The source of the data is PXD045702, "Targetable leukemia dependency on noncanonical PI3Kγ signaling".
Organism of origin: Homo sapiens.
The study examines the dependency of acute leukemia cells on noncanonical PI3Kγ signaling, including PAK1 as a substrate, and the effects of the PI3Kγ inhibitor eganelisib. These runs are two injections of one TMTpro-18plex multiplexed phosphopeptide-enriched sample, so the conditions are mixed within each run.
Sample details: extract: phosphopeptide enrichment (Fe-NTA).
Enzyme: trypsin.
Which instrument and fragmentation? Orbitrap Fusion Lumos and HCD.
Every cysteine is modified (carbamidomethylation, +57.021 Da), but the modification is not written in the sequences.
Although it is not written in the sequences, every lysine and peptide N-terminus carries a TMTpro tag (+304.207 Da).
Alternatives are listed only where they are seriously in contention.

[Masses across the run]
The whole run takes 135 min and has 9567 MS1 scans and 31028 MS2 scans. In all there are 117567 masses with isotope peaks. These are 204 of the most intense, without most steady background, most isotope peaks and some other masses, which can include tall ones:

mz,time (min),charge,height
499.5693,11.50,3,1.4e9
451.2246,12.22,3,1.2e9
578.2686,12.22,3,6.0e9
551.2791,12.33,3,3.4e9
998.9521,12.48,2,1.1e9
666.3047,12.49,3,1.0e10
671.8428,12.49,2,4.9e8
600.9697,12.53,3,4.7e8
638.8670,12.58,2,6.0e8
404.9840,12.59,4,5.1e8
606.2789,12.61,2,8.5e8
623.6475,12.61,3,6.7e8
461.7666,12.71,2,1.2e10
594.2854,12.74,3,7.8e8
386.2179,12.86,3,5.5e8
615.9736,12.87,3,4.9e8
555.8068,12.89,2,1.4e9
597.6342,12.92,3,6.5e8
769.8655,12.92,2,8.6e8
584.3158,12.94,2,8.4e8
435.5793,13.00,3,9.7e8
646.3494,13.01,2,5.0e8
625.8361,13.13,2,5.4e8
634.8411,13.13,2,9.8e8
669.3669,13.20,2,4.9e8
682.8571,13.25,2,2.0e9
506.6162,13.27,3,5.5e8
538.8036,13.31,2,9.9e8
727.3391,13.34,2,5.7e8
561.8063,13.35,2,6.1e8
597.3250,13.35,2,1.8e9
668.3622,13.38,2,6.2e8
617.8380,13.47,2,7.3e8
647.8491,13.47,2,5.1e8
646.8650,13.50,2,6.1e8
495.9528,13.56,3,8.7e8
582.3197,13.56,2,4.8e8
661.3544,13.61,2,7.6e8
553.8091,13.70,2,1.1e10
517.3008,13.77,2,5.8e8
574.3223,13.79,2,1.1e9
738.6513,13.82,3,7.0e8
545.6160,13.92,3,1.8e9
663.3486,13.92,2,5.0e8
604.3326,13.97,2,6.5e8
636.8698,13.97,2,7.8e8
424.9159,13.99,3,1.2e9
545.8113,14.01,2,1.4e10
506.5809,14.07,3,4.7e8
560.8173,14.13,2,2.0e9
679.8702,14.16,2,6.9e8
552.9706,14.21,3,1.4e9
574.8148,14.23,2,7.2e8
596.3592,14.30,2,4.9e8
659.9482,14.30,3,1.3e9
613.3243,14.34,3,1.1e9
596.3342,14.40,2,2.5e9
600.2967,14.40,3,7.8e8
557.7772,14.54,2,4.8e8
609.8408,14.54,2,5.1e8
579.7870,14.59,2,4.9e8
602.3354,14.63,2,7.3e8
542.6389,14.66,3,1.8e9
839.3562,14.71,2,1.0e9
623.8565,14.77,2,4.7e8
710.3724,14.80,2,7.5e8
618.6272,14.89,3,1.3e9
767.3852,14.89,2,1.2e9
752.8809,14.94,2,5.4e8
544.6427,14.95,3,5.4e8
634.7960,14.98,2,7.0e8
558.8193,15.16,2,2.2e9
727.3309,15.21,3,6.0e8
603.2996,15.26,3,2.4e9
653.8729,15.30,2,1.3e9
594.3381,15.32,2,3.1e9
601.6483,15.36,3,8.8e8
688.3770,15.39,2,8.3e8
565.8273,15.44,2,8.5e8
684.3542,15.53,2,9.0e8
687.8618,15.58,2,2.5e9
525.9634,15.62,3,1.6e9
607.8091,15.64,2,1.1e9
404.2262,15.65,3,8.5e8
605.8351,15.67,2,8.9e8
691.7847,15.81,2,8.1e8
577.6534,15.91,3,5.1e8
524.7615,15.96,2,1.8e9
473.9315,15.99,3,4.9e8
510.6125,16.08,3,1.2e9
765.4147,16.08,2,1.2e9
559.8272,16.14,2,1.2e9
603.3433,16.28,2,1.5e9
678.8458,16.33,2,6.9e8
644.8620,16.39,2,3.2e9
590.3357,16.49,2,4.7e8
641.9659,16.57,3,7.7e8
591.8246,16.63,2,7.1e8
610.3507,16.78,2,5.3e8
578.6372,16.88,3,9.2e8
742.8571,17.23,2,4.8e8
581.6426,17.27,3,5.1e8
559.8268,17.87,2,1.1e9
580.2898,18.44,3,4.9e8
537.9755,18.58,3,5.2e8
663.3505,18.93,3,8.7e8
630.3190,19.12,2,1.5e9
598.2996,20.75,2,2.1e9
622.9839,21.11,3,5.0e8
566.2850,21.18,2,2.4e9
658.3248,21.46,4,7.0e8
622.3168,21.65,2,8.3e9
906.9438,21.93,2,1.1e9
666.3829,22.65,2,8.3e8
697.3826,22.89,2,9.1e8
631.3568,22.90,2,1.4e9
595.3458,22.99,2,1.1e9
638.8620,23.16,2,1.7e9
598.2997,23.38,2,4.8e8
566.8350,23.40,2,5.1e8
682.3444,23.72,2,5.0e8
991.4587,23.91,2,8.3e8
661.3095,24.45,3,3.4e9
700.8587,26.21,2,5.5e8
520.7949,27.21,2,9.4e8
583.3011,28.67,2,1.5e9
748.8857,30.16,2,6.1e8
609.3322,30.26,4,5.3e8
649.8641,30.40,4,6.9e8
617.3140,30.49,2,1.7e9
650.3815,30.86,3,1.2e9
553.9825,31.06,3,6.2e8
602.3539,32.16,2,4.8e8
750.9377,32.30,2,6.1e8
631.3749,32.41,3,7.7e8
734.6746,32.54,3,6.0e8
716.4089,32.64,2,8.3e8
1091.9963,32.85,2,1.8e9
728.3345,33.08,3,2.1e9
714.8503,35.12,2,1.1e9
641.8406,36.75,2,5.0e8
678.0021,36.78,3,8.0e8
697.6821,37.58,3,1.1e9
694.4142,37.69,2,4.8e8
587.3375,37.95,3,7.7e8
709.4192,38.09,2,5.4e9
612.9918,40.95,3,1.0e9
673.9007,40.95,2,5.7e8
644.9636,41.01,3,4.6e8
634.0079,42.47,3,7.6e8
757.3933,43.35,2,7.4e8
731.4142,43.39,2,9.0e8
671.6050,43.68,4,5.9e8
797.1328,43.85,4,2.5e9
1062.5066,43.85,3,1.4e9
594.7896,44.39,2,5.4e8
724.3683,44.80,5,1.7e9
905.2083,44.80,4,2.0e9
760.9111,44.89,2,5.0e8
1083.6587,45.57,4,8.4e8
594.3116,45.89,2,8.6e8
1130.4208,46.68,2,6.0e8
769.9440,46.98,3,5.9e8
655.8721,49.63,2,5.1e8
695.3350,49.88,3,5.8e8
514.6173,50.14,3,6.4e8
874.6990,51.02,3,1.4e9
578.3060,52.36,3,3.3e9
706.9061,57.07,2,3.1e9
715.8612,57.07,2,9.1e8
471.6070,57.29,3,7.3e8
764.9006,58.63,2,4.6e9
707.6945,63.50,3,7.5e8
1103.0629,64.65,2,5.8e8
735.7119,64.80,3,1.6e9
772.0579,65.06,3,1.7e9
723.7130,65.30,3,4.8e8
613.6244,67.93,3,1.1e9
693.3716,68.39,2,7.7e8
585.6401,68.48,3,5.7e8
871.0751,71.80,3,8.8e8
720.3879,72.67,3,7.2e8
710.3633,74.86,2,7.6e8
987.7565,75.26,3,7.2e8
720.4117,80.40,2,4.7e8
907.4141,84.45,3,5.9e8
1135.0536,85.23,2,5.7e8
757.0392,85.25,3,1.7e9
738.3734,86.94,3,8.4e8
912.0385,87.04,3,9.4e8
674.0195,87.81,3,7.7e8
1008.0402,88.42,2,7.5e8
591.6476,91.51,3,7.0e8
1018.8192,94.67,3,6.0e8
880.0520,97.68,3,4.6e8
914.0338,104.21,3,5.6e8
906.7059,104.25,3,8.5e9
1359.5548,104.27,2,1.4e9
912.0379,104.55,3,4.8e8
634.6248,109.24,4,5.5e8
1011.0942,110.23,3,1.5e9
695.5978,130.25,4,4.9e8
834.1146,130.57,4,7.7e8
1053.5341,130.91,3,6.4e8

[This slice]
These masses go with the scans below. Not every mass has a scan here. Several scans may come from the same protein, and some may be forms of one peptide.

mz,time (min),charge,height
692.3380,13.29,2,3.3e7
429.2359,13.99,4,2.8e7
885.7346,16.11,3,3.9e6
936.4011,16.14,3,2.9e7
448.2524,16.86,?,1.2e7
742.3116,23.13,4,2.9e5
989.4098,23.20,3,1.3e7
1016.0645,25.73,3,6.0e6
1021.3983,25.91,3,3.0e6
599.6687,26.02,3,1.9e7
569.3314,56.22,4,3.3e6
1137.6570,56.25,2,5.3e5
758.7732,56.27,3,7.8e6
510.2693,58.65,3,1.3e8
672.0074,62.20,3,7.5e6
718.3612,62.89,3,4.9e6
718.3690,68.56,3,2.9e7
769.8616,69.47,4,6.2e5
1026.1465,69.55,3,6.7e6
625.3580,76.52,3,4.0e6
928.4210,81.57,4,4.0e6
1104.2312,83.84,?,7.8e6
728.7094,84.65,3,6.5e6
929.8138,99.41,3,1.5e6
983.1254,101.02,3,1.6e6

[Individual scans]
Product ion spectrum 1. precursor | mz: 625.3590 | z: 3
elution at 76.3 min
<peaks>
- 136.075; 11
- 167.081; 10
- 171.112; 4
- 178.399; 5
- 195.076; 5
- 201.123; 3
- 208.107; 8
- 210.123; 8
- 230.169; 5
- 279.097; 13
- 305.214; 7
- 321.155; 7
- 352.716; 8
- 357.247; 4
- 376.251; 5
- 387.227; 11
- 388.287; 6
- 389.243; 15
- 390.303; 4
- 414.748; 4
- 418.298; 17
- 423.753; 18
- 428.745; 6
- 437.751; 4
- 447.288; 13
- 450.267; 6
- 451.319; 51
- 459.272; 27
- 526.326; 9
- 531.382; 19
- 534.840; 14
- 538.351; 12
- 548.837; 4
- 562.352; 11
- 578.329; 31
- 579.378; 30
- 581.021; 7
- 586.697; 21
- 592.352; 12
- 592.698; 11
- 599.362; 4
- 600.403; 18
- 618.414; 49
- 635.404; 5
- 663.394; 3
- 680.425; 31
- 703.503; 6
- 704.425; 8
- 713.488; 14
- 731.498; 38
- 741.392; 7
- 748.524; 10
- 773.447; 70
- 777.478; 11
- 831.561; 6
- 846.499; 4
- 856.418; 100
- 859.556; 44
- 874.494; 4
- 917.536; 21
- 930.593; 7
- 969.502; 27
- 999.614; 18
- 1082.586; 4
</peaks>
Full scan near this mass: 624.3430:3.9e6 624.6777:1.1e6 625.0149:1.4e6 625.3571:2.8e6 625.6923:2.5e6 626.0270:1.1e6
Annotation:
201.123  internal LS
305.214  cleaved tag
389.243  y4^2
390.303  a1
418.298  b1
423.753  y5-98^2
451.319  y1
459.272  y6-98^2
531.382  b2
562.352  y2-17
579.378  y2
592.698  p-98^3
600.403  b3-18
618.414  b3
663.394  y3-17
680.425  y3
703.503  a4
713.488  b4-18
731.498  b4
777.478  y4
831.561  a5
846.499  y5-98
859.556  b5
917.536  y6-98
930.593  b6
999.614  b7-98
Best match: ILSLQAS(+79.97)PTQK, 99%

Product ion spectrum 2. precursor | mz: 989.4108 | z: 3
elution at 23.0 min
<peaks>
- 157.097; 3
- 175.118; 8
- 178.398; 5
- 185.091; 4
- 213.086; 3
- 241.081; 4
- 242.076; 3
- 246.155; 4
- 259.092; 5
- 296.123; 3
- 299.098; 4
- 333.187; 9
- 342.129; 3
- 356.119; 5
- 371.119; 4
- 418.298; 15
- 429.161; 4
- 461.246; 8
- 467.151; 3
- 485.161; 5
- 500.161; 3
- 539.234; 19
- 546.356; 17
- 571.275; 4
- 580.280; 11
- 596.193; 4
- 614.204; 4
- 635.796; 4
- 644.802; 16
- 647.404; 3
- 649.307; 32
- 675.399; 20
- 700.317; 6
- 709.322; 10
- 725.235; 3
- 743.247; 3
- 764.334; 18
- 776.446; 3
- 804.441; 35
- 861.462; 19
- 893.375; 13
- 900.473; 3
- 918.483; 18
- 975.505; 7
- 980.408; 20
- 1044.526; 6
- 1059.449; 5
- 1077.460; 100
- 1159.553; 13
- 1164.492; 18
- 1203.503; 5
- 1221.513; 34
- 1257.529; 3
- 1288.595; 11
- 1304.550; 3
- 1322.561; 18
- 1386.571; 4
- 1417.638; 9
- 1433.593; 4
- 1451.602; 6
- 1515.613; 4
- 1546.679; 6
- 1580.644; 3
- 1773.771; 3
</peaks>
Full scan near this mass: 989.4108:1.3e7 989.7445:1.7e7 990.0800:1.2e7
Annotation:
157.097  internal SP-28
175.118  y1
185.091  internal SP
241.081  internal EE-18
246.155  y2
259.092  internal EE
333.187  y3
418.298  b1
429.161  internal PSED
461.246  y4
539.234  y10^2
546.356  b2
647.404  a3
649.307  y6
675.399  b3
764.334  y7
776.446  a4
804.441  b4
861.462  b5
893.375  y8
900.473  b6-18
918.483  b6
975.505  b7
980.408  y9
1044.526  b8-98
1059.449  y10-18
1077.460  y10
1159.553  b9-98
1164.492  y11
1203.503  y12-18
1221.513  y12
1257.529  b9
1288.595  b10-98
1304.550  y13-18
1322.561  y13
1386.571  b10
1417.638  b11-98
1433.593  y14-18
1451.602  y14
1515.613  b11
1546.679  b12-98
1580.644  y15
Best match: LQEEGGGS(+79.97)DEEETGSPSEDGMQSAR, 99%

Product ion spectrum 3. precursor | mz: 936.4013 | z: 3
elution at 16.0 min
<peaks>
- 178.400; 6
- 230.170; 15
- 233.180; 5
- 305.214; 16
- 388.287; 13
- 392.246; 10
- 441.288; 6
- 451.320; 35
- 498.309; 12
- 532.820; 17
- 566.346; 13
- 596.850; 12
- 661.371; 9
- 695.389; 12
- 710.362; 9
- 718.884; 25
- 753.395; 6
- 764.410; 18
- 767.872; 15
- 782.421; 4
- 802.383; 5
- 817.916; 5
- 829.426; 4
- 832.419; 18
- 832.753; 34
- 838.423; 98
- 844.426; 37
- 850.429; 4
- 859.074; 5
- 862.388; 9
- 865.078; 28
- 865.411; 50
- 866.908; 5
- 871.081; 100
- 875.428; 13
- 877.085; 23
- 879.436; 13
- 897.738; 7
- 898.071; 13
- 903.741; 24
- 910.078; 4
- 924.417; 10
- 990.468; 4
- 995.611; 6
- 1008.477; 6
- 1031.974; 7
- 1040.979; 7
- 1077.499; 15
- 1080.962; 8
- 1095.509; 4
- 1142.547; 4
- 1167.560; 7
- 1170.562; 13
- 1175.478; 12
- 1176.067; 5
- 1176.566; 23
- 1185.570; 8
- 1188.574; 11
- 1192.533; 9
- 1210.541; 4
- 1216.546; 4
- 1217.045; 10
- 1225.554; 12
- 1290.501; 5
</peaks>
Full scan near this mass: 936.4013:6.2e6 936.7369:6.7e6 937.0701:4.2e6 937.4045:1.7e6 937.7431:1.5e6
Annotation: no assignments
Best match: no reliable match

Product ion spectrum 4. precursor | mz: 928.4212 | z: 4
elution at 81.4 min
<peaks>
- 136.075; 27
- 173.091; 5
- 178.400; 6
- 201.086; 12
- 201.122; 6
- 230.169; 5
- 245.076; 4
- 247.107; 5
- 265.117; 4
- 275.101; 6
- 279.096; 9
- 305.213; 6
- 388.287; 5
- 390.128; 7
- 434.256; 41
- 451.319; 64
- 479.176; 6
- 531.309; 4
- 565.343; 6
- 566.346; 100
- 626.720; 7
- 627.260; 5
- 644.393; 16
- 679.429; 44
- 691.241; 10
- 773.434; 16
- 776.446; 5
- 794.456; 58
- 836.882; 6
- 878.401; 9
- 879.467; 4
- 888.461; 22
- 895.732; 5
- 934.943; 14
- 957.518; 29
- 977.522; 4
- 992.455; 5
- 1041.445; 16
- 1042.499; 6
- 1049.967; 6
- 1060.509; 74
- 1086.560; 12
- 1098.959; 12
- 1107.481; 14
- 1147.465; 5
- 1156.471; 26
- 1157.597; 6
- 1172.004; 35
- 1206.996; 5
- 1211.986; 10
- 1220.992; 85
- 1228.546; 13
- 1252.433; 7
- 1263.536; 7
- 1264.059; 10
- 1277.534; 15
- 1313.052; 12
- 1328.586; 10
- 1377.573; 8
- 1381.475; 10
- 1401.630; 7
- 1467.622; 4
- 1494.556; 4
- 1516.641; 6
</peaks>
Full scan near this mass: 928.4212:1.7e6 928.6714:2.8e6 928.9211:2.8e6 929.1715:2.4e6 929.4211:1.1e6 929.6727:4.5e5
Annotation:
136.075  immonium Y
173.091  internal AE-28
201.086  internal AE
245.076  internal ED
279.096  internal YD
305.213  cleaved tag
434.256  b1
451.319  y1
479.176  internal AEYD
531.309  b2
566.346  y2
627.260  internal PLEDGD
644.393  b3
679.429  y3
773.434  b4
776.446  y4-18
794.456  y4
836.882  b12^2
878.401  b13-98^2
888.461  b5
934.943  b14-98^2
957.518  y5
992.455  b15-98^2
1041.445  b15^2
1042.499  b7-18
1049.967  b16-98^2
1060.509  b7
1086.560  y6
1098.959  b16^2
1107.481  b17-98^2
1147.465  b17-18^2
1156.471  b17^2
1157.597  y7
1172.004  b18-98^2
1211.986  b18-18^2
1220.992  b18^2
1228.546  b19-98^2
1264.059  b20-98^2
1277.534  b19^2
1313.052  b20^2
1328.586  b21-98^2
1377.573  b21^2
1401.630  b10
1467.622  b23-98^2
Best match: EPLEDGDPEDDRT(+79.97)LDDDELAEYDLDK, 99%

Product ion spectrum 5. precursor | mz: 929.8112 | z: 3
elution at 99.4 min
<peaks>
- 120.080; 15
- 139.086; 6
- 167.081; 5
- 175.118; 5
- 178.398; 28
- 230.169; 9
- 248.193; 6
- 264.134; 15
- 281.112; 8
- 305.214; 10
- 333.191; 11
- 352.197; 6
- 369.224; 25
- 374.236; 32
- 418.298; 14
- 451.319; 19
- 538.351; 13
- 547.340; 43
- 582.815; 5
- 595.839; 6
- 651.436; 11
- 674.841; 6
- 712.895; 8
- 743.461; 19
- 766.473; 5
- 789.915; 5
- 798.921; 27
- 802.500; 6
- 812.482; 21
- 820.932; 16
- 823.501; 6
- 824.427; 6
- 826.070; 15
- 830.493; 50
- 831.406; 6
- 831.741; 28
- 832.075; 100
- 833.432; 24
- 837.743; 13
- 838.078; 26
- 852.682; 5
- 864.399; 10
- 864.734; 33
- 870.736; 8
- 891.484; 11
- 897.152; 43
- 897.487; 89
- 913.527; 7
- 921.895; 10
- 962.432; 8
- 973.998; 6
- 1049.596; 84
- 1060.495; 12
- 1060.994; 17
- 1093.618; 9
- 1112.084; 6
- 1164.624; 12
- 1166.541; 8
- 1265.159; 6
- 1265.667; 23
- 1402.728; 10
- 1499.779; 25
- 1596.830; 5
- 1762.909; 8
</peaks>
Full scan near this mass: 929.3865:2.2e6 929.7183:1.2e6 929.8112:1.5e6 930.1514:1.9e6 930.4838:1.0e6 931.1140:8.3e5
Annotation:
175.118  y1
305.214  cleaved tag
352.197  y3-17
369.224  y3
418.298  b1
547.340  b2
582.815  y10^2
712.895  b11-98^2
743.461  b4
789.915  y14-18^2
798.921  y14^2
802.500  a5
812.482  b5-18
820.932  b13-98^2
823.501  y7
830.493  b5
833.432  y15-98^2
897.152  p-98^3
897.487  p-98^3 isotope
973.998  y18-98^2
1049.596  y9
1093.618  b8-98
1164.624  y10
1265.667  y11
1402.728  y12
1499.779  y13
1596.830  y14
1762.909  y16-98
Best match: LEPVSPPS(+79.97)PPHTDPELELVPPR, 99%

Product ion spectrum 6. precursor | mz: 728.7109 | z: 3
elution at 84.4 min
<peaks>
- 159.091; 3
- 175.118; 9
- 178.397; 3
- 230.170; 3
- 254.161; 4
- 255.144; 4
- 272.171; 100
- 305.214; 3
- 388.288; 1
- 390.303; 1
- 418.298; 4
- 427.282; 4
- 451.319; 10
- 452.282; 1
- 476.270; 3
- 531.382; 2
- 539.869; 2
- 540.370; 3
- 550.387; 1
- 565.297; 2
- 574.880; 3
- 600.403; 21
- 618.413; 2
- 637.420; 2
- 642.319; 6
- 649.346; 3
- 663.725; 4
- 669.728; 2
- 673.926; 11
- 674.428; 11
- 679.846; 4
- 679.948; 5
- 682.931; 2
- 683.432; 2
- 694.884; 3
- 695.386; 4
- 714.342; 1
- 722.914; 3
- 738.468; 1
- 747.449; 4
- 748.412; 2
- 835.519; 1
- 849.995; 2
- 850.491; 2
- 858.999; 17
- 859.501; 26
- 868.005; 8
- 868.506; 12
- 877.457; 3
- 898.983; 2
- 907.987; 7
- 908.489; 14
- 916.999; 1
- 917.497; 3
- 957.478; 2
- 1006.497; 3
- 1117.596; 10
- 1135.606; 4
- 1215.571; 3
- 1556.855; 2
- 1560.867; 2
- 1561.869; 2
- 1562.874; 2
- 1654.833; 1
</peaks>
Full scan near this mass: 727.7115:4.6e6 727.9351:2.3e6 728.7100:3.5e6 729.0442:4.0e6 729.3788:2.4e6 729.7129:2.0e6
Annotation:
175.118  y1
254.161  y2-18
255.144  y2-17
272.171  y2
305.214  cleaved tag
390.303  a1
418.298  b1
427.282  b5-98^2
476.270  b5^2
531.382  b2
600.403  b3-98
642.319  y6
694.884  y13-98^2
695.386  y13-98^2 isotope
722.914  b10-98^2
907.987  b14-98^2
908.489  b14-98^2 isotope
1135.606  y11-98
Best match: LLS(+79.97)PRPS(+79.97)LLTPTGDPR, 75%; LLS(+79.97)PRPSLLT(+79.97)PTGDPR, 25%

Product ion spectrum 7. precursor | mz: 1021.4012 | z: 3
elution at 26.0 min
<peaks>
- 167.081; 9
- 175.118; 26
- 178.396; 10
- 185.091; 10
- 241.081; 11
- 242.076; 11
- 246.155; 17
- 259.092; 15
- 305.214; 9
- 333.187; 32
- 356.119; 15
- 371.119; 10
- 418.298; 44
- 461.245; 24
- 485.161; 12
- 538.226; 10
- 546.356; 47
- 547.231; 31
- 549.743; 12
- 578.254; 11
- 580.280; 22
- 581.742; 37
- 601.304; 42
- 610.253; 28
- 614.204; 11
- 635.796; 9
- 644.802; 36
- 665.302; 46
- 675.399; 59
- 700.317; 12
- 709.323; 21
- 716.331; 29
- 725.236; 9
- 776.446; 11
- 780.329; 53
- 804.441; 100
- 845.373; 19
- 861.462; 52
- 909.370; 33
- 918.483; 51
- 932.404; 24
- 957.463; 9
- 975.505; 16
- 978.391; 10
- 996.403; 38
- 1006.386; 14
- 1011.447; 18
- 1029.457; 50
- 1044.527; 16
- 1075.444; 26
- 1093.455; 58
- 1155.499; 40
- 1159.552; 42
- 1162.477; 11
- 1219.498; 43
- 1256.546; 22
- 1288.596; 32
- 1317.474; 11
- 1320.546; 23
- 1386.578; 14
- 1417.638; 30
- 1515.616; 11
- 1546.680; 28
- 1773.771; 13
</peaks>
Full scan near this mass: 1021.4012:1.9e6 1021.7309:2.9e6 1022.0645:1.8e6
Compared with scan 2, the neutral mass is about 95.97 Da heavier. Shared peaks include scan 2's b6, b7, b10, b11, y1, y2, y3 and y4. Moved by the same mass: scan 2's y12 to 1317.474.
Annotation:
167.081  internal PS-18
175.118  y1
185.091  internal PS
241.081  internal EE-18
246.155  y2
259.092  internal EE
305.214  cleaved tag
333.187  y3
418.298  b1
461.245  y4
538.226  y10-18^2
546.356  b2
547.231  y10^2
581.742  y11-98^2
601.304  y6-64
610.253  y12-98^2
665.302  y6
675.399  b3
716.331  y7-64
776.446  a4
780.329  y7
804.441  b4
845.373  y8-64
861.462  b5
909.370  y8
918.483  b6
932.404  y9-64
975.505  b7
978.391  y9-18
996.403  y9
1029.457  y10-64
1044.527  b8-98
1075.444  y10-18
1093.455  y10
1159.552  b9-98
1162.477  y11-98
1219.498  y12-98
1288.596  b10-98
1317.474  y12
1320.546  y13-98
1386.578  b10
1417.638  b11-98
1515.616  b11
1546.680  b12-98
Best match: LQEEGGGS(+79.97)DEEETGS(+79.97)PSEDGM(+15.99)QSAR, 99%

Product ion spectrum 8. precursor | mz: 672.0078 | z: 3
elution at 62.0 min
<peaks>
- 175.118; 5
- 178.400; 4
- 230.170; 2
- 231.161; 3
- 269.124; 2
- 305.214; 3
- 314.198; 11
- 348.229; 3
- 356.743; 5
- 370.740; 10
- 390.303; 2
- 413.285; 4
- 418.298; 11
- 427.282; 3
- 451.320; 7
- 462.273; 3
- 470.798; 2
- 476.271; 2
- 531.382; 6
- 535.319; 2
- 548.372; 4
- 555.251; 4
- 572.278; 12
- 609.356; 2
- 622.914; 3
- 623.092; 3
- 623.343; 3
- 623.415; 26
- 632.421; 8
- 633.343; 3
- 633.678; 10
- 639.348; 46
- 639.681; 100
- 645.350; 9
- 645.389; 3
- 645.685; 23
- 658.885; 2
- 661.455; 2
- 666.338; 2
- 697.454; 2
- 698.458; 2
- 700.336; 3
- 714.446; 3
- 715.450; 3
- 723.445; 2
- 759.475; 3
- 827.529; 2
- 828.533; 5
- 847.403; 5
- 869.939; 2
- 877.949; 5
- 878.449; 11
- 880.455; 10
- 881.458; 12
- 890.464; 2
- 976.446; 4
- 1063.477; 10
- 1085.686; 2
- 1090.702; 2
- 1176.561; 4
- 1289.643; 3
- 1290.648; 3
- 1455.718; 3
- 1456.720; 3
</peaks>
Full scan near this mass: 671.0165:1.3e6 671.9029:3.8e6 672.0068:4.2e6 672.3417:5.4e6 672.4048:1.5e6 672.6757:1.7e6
Annotation:
175.118  y1
231.161  b1^2
269.124  internal PGN
305.214  cleaved tag
314.198  b3-98^2
370.740  b4-98^2
427.282  b5-98^2
470.798  b6-98^2
476.271  b5^2
535.319  b7-98^2
555.251  y5-17
572.278  y5
639.348  p-98^3
639.681  p-98^3 isotope
700.336  y6
847.403  y7
976.446  y8
1063.477  y9
1176.561  y10
1289.643  y11
1290.648  y11 isotope
1455.718  y13-98
1456.720  y13-98 isotope
Best match: RPS(+79.97)LLSEFQPGNER, 99%

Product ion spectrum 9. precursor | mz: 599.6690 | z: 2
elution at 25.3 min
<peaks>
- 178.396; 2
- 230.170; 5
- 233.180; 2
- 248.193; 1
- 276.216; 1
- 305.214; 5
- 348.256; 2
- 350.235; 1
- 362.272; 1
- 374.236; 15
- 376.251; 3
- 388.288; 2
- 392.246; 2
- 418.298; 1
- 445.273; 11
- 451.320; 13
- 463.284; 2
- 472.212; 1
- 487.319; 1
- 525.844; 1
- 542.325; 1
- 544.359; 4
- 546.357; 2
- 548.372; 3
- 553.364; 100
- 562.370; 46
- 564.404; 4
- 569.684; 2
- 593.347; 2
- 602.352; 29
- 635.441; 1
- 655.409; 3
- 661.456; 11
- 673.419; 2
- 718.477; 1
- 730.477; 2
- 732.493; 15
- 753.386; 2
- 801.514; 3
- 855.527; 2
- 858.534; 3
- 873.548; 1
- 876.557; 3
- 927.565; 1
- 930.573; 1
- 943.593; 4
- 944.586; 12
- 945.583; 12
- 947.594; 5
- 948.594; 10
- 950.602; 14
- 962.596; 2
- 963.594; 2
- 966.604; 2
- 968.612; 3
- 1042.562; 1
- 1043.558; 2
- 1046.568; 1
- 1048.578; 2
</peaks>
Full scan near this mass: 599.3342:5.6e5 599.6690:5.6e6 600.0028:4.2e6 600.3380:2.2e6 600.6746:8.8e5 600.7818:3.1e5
Annotation: no assignments
Best match: none found

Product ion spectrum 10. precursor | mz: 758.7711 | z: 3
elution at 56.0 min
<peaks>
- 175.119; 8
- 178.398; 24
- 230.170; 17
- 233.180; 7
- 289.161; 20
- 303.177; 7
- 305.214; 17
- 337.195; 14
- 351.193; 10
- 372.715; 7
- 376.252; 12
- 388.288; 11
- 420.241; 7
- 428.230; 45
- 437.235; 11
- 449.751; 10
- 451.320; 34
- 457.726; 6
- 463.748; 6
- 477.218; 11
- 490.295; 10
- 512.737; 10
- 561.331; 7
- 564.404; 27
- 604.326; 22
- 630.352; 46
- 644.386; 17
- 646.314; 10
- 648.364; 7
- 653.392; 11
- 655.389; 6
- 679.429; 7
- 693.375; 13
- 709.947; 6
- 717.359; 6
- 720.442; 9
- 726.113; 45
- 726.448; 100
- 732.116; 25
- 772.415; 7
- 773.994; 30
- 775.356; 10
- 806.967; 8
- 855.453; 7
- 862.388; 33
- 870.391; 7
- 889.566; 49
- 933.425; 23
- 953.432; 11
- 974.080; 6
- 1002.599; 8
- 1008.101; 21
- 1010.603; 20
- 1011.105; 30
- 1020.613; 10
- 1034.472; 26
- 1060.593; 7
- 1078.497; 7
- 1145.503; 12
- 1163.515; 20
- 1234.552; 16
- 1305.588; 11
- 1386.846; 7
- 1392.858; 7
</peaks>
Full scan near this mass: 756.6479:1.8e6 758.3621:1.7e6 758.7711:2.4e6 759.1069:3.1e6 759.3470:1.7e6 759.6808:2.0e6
Annotation:
305.214  cleaved tag
376.252  b1
451.320  y1
490.295  b2
561.331  b3
564.404  y2
630.352  b4-98
644.386  b7-98^2
679.429  y3
693.375  b7^2
726.113  p-98^3
726.448  p-98^3 isotope
773.994  y8^2
806.967  b10-98^2
889.566  y5
953.432  b6
Best match: ANAS(+79.97)PQKPLDLK, 99%

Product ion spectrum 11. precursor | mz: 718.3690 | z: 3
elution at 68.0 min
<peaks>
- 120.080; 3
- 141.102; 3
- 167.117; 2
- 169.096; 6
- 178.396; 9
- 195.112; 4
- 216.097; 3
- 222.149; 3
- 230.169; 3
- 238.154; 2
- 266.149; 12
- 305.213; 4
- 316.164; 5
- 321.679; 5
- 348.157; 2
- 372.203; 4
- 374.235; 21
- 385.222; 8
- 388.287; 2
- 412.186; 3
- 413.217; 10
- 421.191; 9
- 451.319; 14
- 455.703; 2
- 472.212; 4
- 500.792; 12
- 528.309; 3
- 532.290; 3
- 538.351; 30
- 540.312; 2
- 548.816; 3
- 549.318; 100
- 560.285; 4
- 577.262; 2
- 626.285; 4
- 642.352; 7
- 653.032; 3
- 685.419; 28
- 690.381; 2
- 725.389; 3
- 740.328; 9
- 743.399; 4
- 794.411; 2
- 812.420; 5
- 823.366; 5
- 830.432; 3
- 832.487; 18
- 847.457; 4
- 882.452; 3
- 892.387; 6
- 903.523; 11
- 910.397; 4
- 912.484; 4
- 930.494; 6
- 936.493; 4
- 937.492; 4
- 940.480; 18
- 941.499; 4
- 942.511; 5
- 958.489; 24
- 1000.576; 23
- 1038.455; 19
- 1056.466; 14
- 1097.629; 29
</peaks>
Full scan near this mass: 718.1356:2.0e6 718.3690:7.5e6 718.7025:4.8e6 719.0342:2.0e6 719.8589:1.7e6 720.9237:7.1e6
Annotation:
120.080  immonium F
141.102  internal PA-28
167.117  internal PP-28
169.096  internal PA
195.112  internal PP
216.097  internal NT
266.149  internal PPA
305.213  cleaved tag
316.164  internal PAF
413.217  internal PPAF
451.319  y1
472.212  b1
500.792  y6^2
528.309  b3-98
538.351  y2
540.312  y7-18^2
549.318  y7^2
560.285  internal PPAFF
626.285  b3
642.352  b4-98
685.419  y3
740.328  b4
743.399  b5-98
823.366  b5-18
830.432  b6-98
832.487  y4
903.523  y5
910.397  b6-18
958.489  b7-98
1000.576  y6
1038.455  b7-18
1056.466  b7
1097.629  y7
Best match: S(+79.97)PGNTSQPPAFFSK, 99%

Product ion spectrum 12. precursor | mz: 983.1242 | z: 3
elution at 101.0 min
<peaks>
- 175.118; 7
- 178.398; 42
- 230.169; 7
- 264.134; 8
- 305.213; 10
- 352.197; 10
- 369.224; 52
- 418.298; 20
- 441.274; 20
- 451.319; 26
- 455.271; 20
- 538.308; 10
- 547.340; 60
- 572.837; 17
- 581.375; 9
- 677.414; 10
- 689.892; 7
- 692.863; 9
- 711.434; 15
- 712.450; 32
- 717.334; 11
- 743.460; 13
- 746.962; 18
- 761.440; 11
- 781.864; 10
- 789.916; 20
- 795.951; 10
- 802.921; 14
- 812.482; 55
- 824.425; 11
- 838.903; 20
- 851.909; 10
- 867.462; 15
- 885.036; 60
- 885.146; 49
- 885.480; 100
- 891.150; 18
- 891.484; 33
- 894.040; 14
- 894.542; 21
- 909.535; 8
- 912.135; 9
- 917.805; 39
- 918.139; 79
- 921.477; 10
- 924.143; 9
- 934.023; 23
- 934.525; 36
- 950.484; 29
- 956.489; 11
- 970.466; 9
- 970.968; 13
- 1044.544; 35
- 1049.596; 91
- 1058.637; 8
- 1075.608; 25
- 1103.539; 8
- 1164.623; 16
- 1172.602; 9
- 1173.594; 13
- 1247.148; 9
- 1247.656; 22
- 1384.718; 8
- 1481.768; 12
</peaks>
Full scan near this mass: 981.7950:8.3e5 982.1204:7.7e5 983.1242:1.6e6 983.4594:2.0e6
Compared with scan 5, this peptide measures about 159.94 Da heavier. The peaks in common include that scan's b1, b2, b4, y1, y3, y9 and y10.
Annotation:
175.118  y1
305.213  cleaved tag
352.197  y3-17
369.224  y3
418.298  b1
547.340  b2
581.375  y5
692.863  y12-98^2
743.460  b4
781.864  y13-17^2
789.916  y14-98^2
812.482  b5-98
838.903  y14^2
909.535  b6-98
934.525  y8-18
970.466  y17-98^2
970.968  y17-98^2 isotope
1049.596  y9
1164.623  y10
1173.594  b8-98
1247.656  y11-98
1384.718  y12-98
1481.768  y13-98
Best match: LEPVS(+79.97)PPS(+79.97)PPHT(+79.97)DPELELVPPR, 99%

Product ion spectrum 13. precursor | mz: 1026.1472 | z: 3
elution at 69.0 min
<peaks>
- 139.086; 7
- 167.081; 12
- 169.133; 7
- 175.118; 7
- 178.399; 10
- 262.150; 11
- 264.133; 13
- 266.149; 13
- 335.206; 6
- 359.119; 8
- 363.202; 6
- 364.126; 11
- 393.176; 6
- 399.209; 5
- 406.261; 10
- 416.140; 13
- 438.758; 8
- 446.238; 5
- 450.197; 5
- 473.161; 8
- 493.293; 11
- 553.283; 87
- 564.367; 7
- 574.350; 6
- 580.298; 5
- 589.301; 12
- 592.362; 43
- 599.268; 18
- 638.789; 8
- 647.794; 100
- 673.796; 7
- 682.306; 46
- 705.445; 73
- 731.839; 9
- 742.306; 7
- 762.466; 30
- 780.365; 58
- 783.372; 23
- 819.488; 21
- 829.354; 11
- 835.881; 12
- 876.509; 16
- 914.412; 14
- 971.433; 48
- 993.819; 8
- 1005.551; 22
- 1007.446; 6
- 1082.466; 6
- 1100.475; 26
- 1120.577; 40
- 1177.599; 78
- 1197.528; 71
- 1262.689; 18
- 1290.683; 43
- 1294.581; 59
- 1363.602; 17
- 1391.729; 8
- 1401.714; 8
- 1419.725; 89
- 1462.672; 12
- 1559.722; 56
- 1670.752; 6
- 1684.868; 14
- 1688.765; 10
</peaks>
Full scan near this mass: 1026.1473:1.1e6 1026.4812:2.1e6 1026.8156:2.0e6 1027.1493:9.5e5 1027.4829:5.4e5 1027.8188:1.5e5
Annotation:
175.118  y1
262.150  y2
359.119  internal GGED
364.126  internal PVS(+79.97)
399.209  y3
406.261  b1
493.293  b2
553.283  y5
564.367  a3
574.350  b3-18
592.362  b3
599.268  y11^2
638.789  y12-18^2
647.794  y12^2
682.306  y13-98^2
705.445  b4
731.839  y14-98^2
762.466  b5
780.365  y15-98^2
783.372  y7
819.488  b6
829.354  y15^2
876.509  b7
914.412  y8
971.433  y9
1005.551  b8
1082.466  y10-18
1100.475  y10
1120.577  b9
1177.599  b10
1197.528  y11
1262.689  a11
1290.683  b11
1294.581  y12
1363.602  y13-98
1391.729  a12
1401.714  b12-18
1419.725  b12
1462.672  y14-98
1559.722  y15-98
1684.868  b15-98
1688.765  y16-98
Best match: TSVLGGGEDGIEPVS(+79.97)PPEGMTEPGHSR, 99%

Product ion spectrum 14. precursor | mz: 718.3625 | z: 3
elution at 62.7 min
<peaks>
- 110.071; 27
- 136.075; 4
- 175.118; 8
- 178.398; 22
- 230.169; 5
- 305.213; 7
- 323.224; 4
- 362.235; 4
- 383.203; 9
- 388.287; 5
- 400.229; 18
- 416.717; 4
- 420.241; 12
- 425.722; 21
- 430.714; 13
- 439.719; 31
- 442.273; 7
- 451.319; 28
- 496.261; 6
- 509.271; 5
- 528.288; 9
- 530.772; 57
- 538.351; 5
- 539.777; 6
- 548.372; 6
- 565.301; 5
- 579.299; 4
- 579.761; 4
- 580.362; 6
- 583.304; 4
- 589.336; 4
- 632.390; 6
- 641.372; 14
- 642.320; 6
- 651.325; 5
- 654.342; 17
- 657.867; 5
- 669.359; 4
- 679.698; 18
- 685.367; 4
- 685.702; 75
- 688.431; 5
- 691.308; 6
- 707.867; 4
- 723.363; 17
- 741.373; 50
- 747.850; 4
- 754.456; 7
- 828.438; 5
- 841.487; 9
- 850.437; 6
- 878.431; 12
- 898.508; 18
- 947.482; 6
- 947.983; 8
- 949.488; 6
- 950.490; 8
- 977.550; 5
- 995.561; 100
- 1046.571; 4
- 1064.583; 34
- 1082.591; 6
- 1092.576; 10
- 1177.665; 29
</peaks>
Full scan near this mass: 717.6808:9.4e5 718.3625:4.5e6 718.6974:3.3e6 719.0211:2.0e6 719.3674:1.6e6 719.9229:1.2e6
Annotation:
110.071  immonium H
136.075  immonium Y
175.118  y1
305.213  cleaved tag
383.203  y3-17
400.229  y3
420.241  b1
430.714  b5-18^2
439.719  b5^2
496.261  b6^2
528.288  y4
530.772  b7-98^2
579.299  b8-98^2
579.761  b7^2
583.304  b2
589.336  y11-98^2
641.372  y5
651.325  b10-98^2
654.342  b3
657.867  y12-98^2
685.702  p-98^3
691.308  b10-18^2
707.867  b11-98^2
723.363  b4-18
741.373  b4
747.850  b11-18^2
754.456  y6
828.438  b13-98^2
841.487  y7
850.437  a5
878.431  b5
898.508  y8
977.550  y9-18
995.561  y9
1064.583  y10-98
1177.665  y11-98
Best match: DYASHLS(+79.97)PGSIIQPQR, 99%

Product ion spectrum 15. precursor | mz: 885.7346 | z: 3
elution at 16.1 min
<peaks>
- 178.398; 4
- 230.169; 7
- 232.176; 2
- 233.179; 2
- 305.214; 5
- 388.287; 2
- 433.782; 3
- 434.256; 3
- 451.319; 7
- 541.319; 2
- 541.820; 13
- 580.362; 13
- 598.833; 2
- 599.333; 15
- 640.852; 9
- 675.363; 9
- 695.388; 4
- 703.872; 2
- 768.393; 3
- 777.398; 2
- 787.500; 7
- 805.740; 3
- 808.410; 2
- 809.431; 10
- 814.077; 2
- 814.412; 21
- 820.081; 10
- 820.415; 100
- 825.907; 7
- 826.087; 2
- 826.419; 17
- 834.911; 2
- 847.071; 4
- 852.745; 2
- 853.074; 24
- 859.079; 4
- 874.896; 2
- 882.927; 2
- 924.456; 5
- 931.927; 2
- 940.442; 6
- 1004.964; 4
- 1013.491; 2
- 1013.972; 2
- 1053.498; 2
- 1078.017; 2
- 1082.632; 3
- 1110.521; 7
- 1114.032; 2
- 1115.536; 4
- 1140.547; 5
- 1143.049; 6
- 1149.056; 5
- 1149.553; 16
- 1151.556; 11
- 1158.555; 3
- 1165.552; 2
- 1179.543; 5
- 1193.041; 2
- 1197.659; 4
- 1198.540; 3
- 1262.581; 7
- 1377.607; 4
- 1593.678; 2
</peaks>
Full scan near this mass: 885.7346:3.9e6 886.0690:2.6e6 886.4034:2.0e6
Annotation:
305.214  cleaved tag
433.782  b2^2
434.256  b1
451.319  y1
541.820  b4^2
580.362  y2
599.333  b5^2
640.852  b6-98^2
695.388  y3
809.431  y4
853.074  p-98^3
874.896  b10-98^2
924.456  y5
1053.498  y6
1082.632  b4
1110.521  y7
1179.543  y8-98
1197.659  b5
Best match: EKTDDT(+79.97)S(+79.97)GEDNDEK, 99%

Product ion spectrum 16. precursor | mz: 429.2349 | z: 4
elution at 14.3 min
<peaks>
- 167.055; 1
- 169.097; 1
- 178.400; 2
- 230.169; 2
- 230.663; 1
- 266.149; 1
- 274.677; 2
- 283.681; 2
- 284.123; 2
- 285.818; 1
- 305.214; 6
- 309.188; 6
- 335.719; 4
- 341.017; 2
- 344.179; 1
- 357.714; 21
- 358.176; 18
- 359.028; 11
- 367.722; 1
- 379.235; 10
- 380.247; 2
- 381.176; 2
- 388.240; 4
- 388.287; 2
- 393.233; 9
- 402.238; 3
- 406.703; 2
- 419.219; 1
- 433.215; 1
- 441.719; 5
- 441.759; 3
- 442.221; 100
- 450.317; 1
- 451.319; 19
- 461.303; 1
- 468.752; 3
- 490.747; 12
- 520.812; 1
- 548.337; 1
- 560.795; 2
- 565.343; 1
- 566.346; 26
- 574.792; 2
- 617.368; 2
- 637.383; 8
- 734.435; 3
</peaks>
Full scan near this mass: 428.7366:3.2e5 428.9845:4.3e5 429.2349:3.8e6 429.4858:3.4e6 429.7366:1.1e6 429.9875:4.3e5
Annotation:
169.097  internal PA
266.149  internal PAP
274.677  b2^2
284.123  internal PAD
305.214  cleaved tag
309.188  b3-98^2
357.714  b4-98^2
358.176  b3^2
367.722  y4^2
381.176  internal PPAD
393.233  b5-98^2
406.703  b4^2
433.215  b5-18^2
441.759  b6-98^2
442.221  b5^2
451.319  y1
490.747  b6^2
548.337  y2-18
566.346  y2
574.792  b8^2
617.368  b3-98
637.383  y3
734.435  y4
Best match: SRS(+79.97)PAPPADK, 85%; S(+79.97)RSPAPPADK, 10%

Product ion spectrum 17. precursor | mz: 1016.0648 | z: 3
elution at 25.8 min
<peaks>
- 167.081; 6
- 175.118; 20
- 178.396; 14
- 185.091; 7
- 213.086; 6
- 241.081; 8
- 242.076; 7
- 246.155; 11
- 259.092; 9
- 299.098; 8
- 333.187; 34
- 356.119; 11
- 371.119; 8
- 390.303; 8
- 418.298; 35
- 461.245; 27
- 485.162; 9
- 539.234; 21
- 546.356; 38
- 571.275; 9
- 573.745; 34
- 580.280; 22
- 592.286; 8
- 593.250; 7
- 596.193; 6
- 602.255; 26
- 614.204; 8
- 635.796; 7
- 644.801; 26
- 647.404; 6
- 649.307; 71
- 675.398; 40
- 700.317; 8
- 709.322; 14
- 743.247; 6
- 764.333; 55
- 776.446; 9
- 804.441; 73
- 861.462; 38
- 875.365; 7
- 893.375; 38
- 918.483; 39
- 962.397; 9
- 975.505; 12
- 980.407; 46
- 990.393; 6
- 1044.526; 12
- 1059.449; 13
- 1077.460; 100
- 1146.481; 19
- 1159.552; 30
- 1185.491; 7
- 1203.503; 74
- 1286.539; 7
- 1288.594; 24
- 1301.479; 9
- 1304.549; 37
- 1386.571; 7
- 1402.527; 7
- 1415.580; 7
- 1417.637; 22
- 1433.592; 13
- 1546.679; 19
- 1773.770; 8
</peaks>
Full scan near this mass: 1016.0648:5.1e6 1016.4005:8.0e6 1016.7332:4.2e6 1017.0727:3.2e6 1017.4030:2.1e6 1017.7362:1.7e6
Compared with scan 2, this peptide measures about 79.96 Da heavier. Shared peaks include that scan's y3, y4, y6, y7, y8, y9, y10 and y10^2. Moved by the same mass: that scan's y12 to 1301.479, y13 to 1402.527.
Annotation:
167.081  internal PS-18
175.118  y1
185.091  internal PS
241.081  internal EE-18
246.155  y2
259.092  internal EE
333.187  y3
390.303  a1
418.298  b1
461.245  y4
539.234  y10^2
546.356  b2
573.745  y11-98^2
592.286  y5
602.255  y12-98^2
647.404  a3
649.307  y6
675.398  b3
764.333  y7
776.446  a4
804.441  b4
861.462  b5
875.365  y8-18
893.375  y8
918.483  b6
962.397  y9-18
975.505  b7
980.407  y9
1044.526  b8-98
1059.449  y10-18
1077.460  y10
1146.481  y11-98
1159.552  b9-98
1203.503  y12-98
1288.594  b10-98
1301.479  y12
1304.549  y13-98
1386.571  b10
1402.527  y13
1417.637  b11-98
1433.592  y14-98
1546.679  b12-98
Best match: LQEEGGGS(+79.97)DEEETGS(+79.97)PSEDGMQSAR, 99%

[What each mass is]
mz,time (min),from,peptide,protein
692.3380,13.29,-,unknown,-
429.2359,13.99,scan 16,SRS(+79.97)PAPPADK (site uncertain),NCOR2
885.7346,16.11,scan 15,EKTDDT(+79.97)S(+79.97)GEDNDEK,NCOR2
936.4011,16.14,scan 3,unknown,-
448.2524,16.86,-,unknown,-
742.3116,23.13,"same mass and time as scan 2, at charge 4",LQEEGGGS(+79.97)DEEETGSPSEDGMQSAR,PWP1
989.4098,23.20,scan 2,LQEEGGGS(+79.97)DEEETGSPSEDGMQSAR,PWP1
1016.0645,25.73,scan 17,LQEEGGGS(+79.97)DEEETGS(+79.97)PSEDGMQSAR,PWP1
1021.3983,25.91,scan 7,LQEEGGGS(+79.97)DEEETGS(+79.97)PSEDGM(+15.99)QSAR,PWP1
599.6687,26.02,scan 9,unknown,-
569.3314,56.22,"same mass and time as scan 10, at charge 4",ANAS(+79.97)PQKPLDLK,NCOR2
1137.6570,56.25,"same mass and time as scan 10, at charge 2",ANAS(+79.97)PQKPLDLK,NCOR2
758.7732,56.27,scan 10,ANAS(+79.97)PQKPLDLK,NCOR2
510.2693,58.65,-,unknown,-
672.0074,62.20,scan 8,RPS(+79.97)LLSEFQPGNER,NCOR2
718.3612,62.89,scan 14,DYASHLS(+79.97)PGSIIQPQR,NCOR2
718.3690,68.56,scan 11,S(+79.97)PGNTSQPPAFFSK,NCOR2
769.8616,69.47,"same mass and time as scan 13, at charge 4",TSVLGGGEDGIEPVS(+79.97)PPEGMTEPGHSR,NCOR2
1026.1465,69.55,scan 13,TSVLGGGEDGIEPVS(+79.97)PPEGMTEPGHSR,NCOR2
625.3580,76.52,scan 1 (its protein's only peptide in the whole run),ILSLQAS(+79.97)PTQK,TAF4B (rests on one peptide)
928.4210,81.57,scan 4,EPLEDGDPEDDRT(+79.97)LDDDELAEYDLDK,PWP1
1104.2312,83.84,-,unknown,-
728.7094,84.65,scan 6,LLS(+79.97)PRPS(+79.97)LLTPTGDPR (site uncertain),NCOR2
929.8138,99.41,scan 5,LEPVSPPS(+79.97)PPHTDPELELVPPR,NCOR2
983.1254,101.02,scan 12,LEPVS(+79.97)PPS(+79.97)PPHT(+79.97)DPELELVPPR,NCOR2

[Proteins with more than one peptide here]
- Scans 2, 4, 7 and 17: 2 peptides of Periodic tryptophan protein 1 homolog (PWP1, Q13610). These scans cover residues 43-67 and 74-99 of its 501 residues.
- Scans 5, 6, 8, 10, 11, 12, 13, 14, 15 and 16: 9 peptides of Nuclear receptor corepressor 2 (NCOR2, Q9Y618). These scans cover residues 48-63, 65-78, 145-166, 548-561, 937-964, 1023-1032, 2209-2235 and 2258-2271 of its 2514 residues.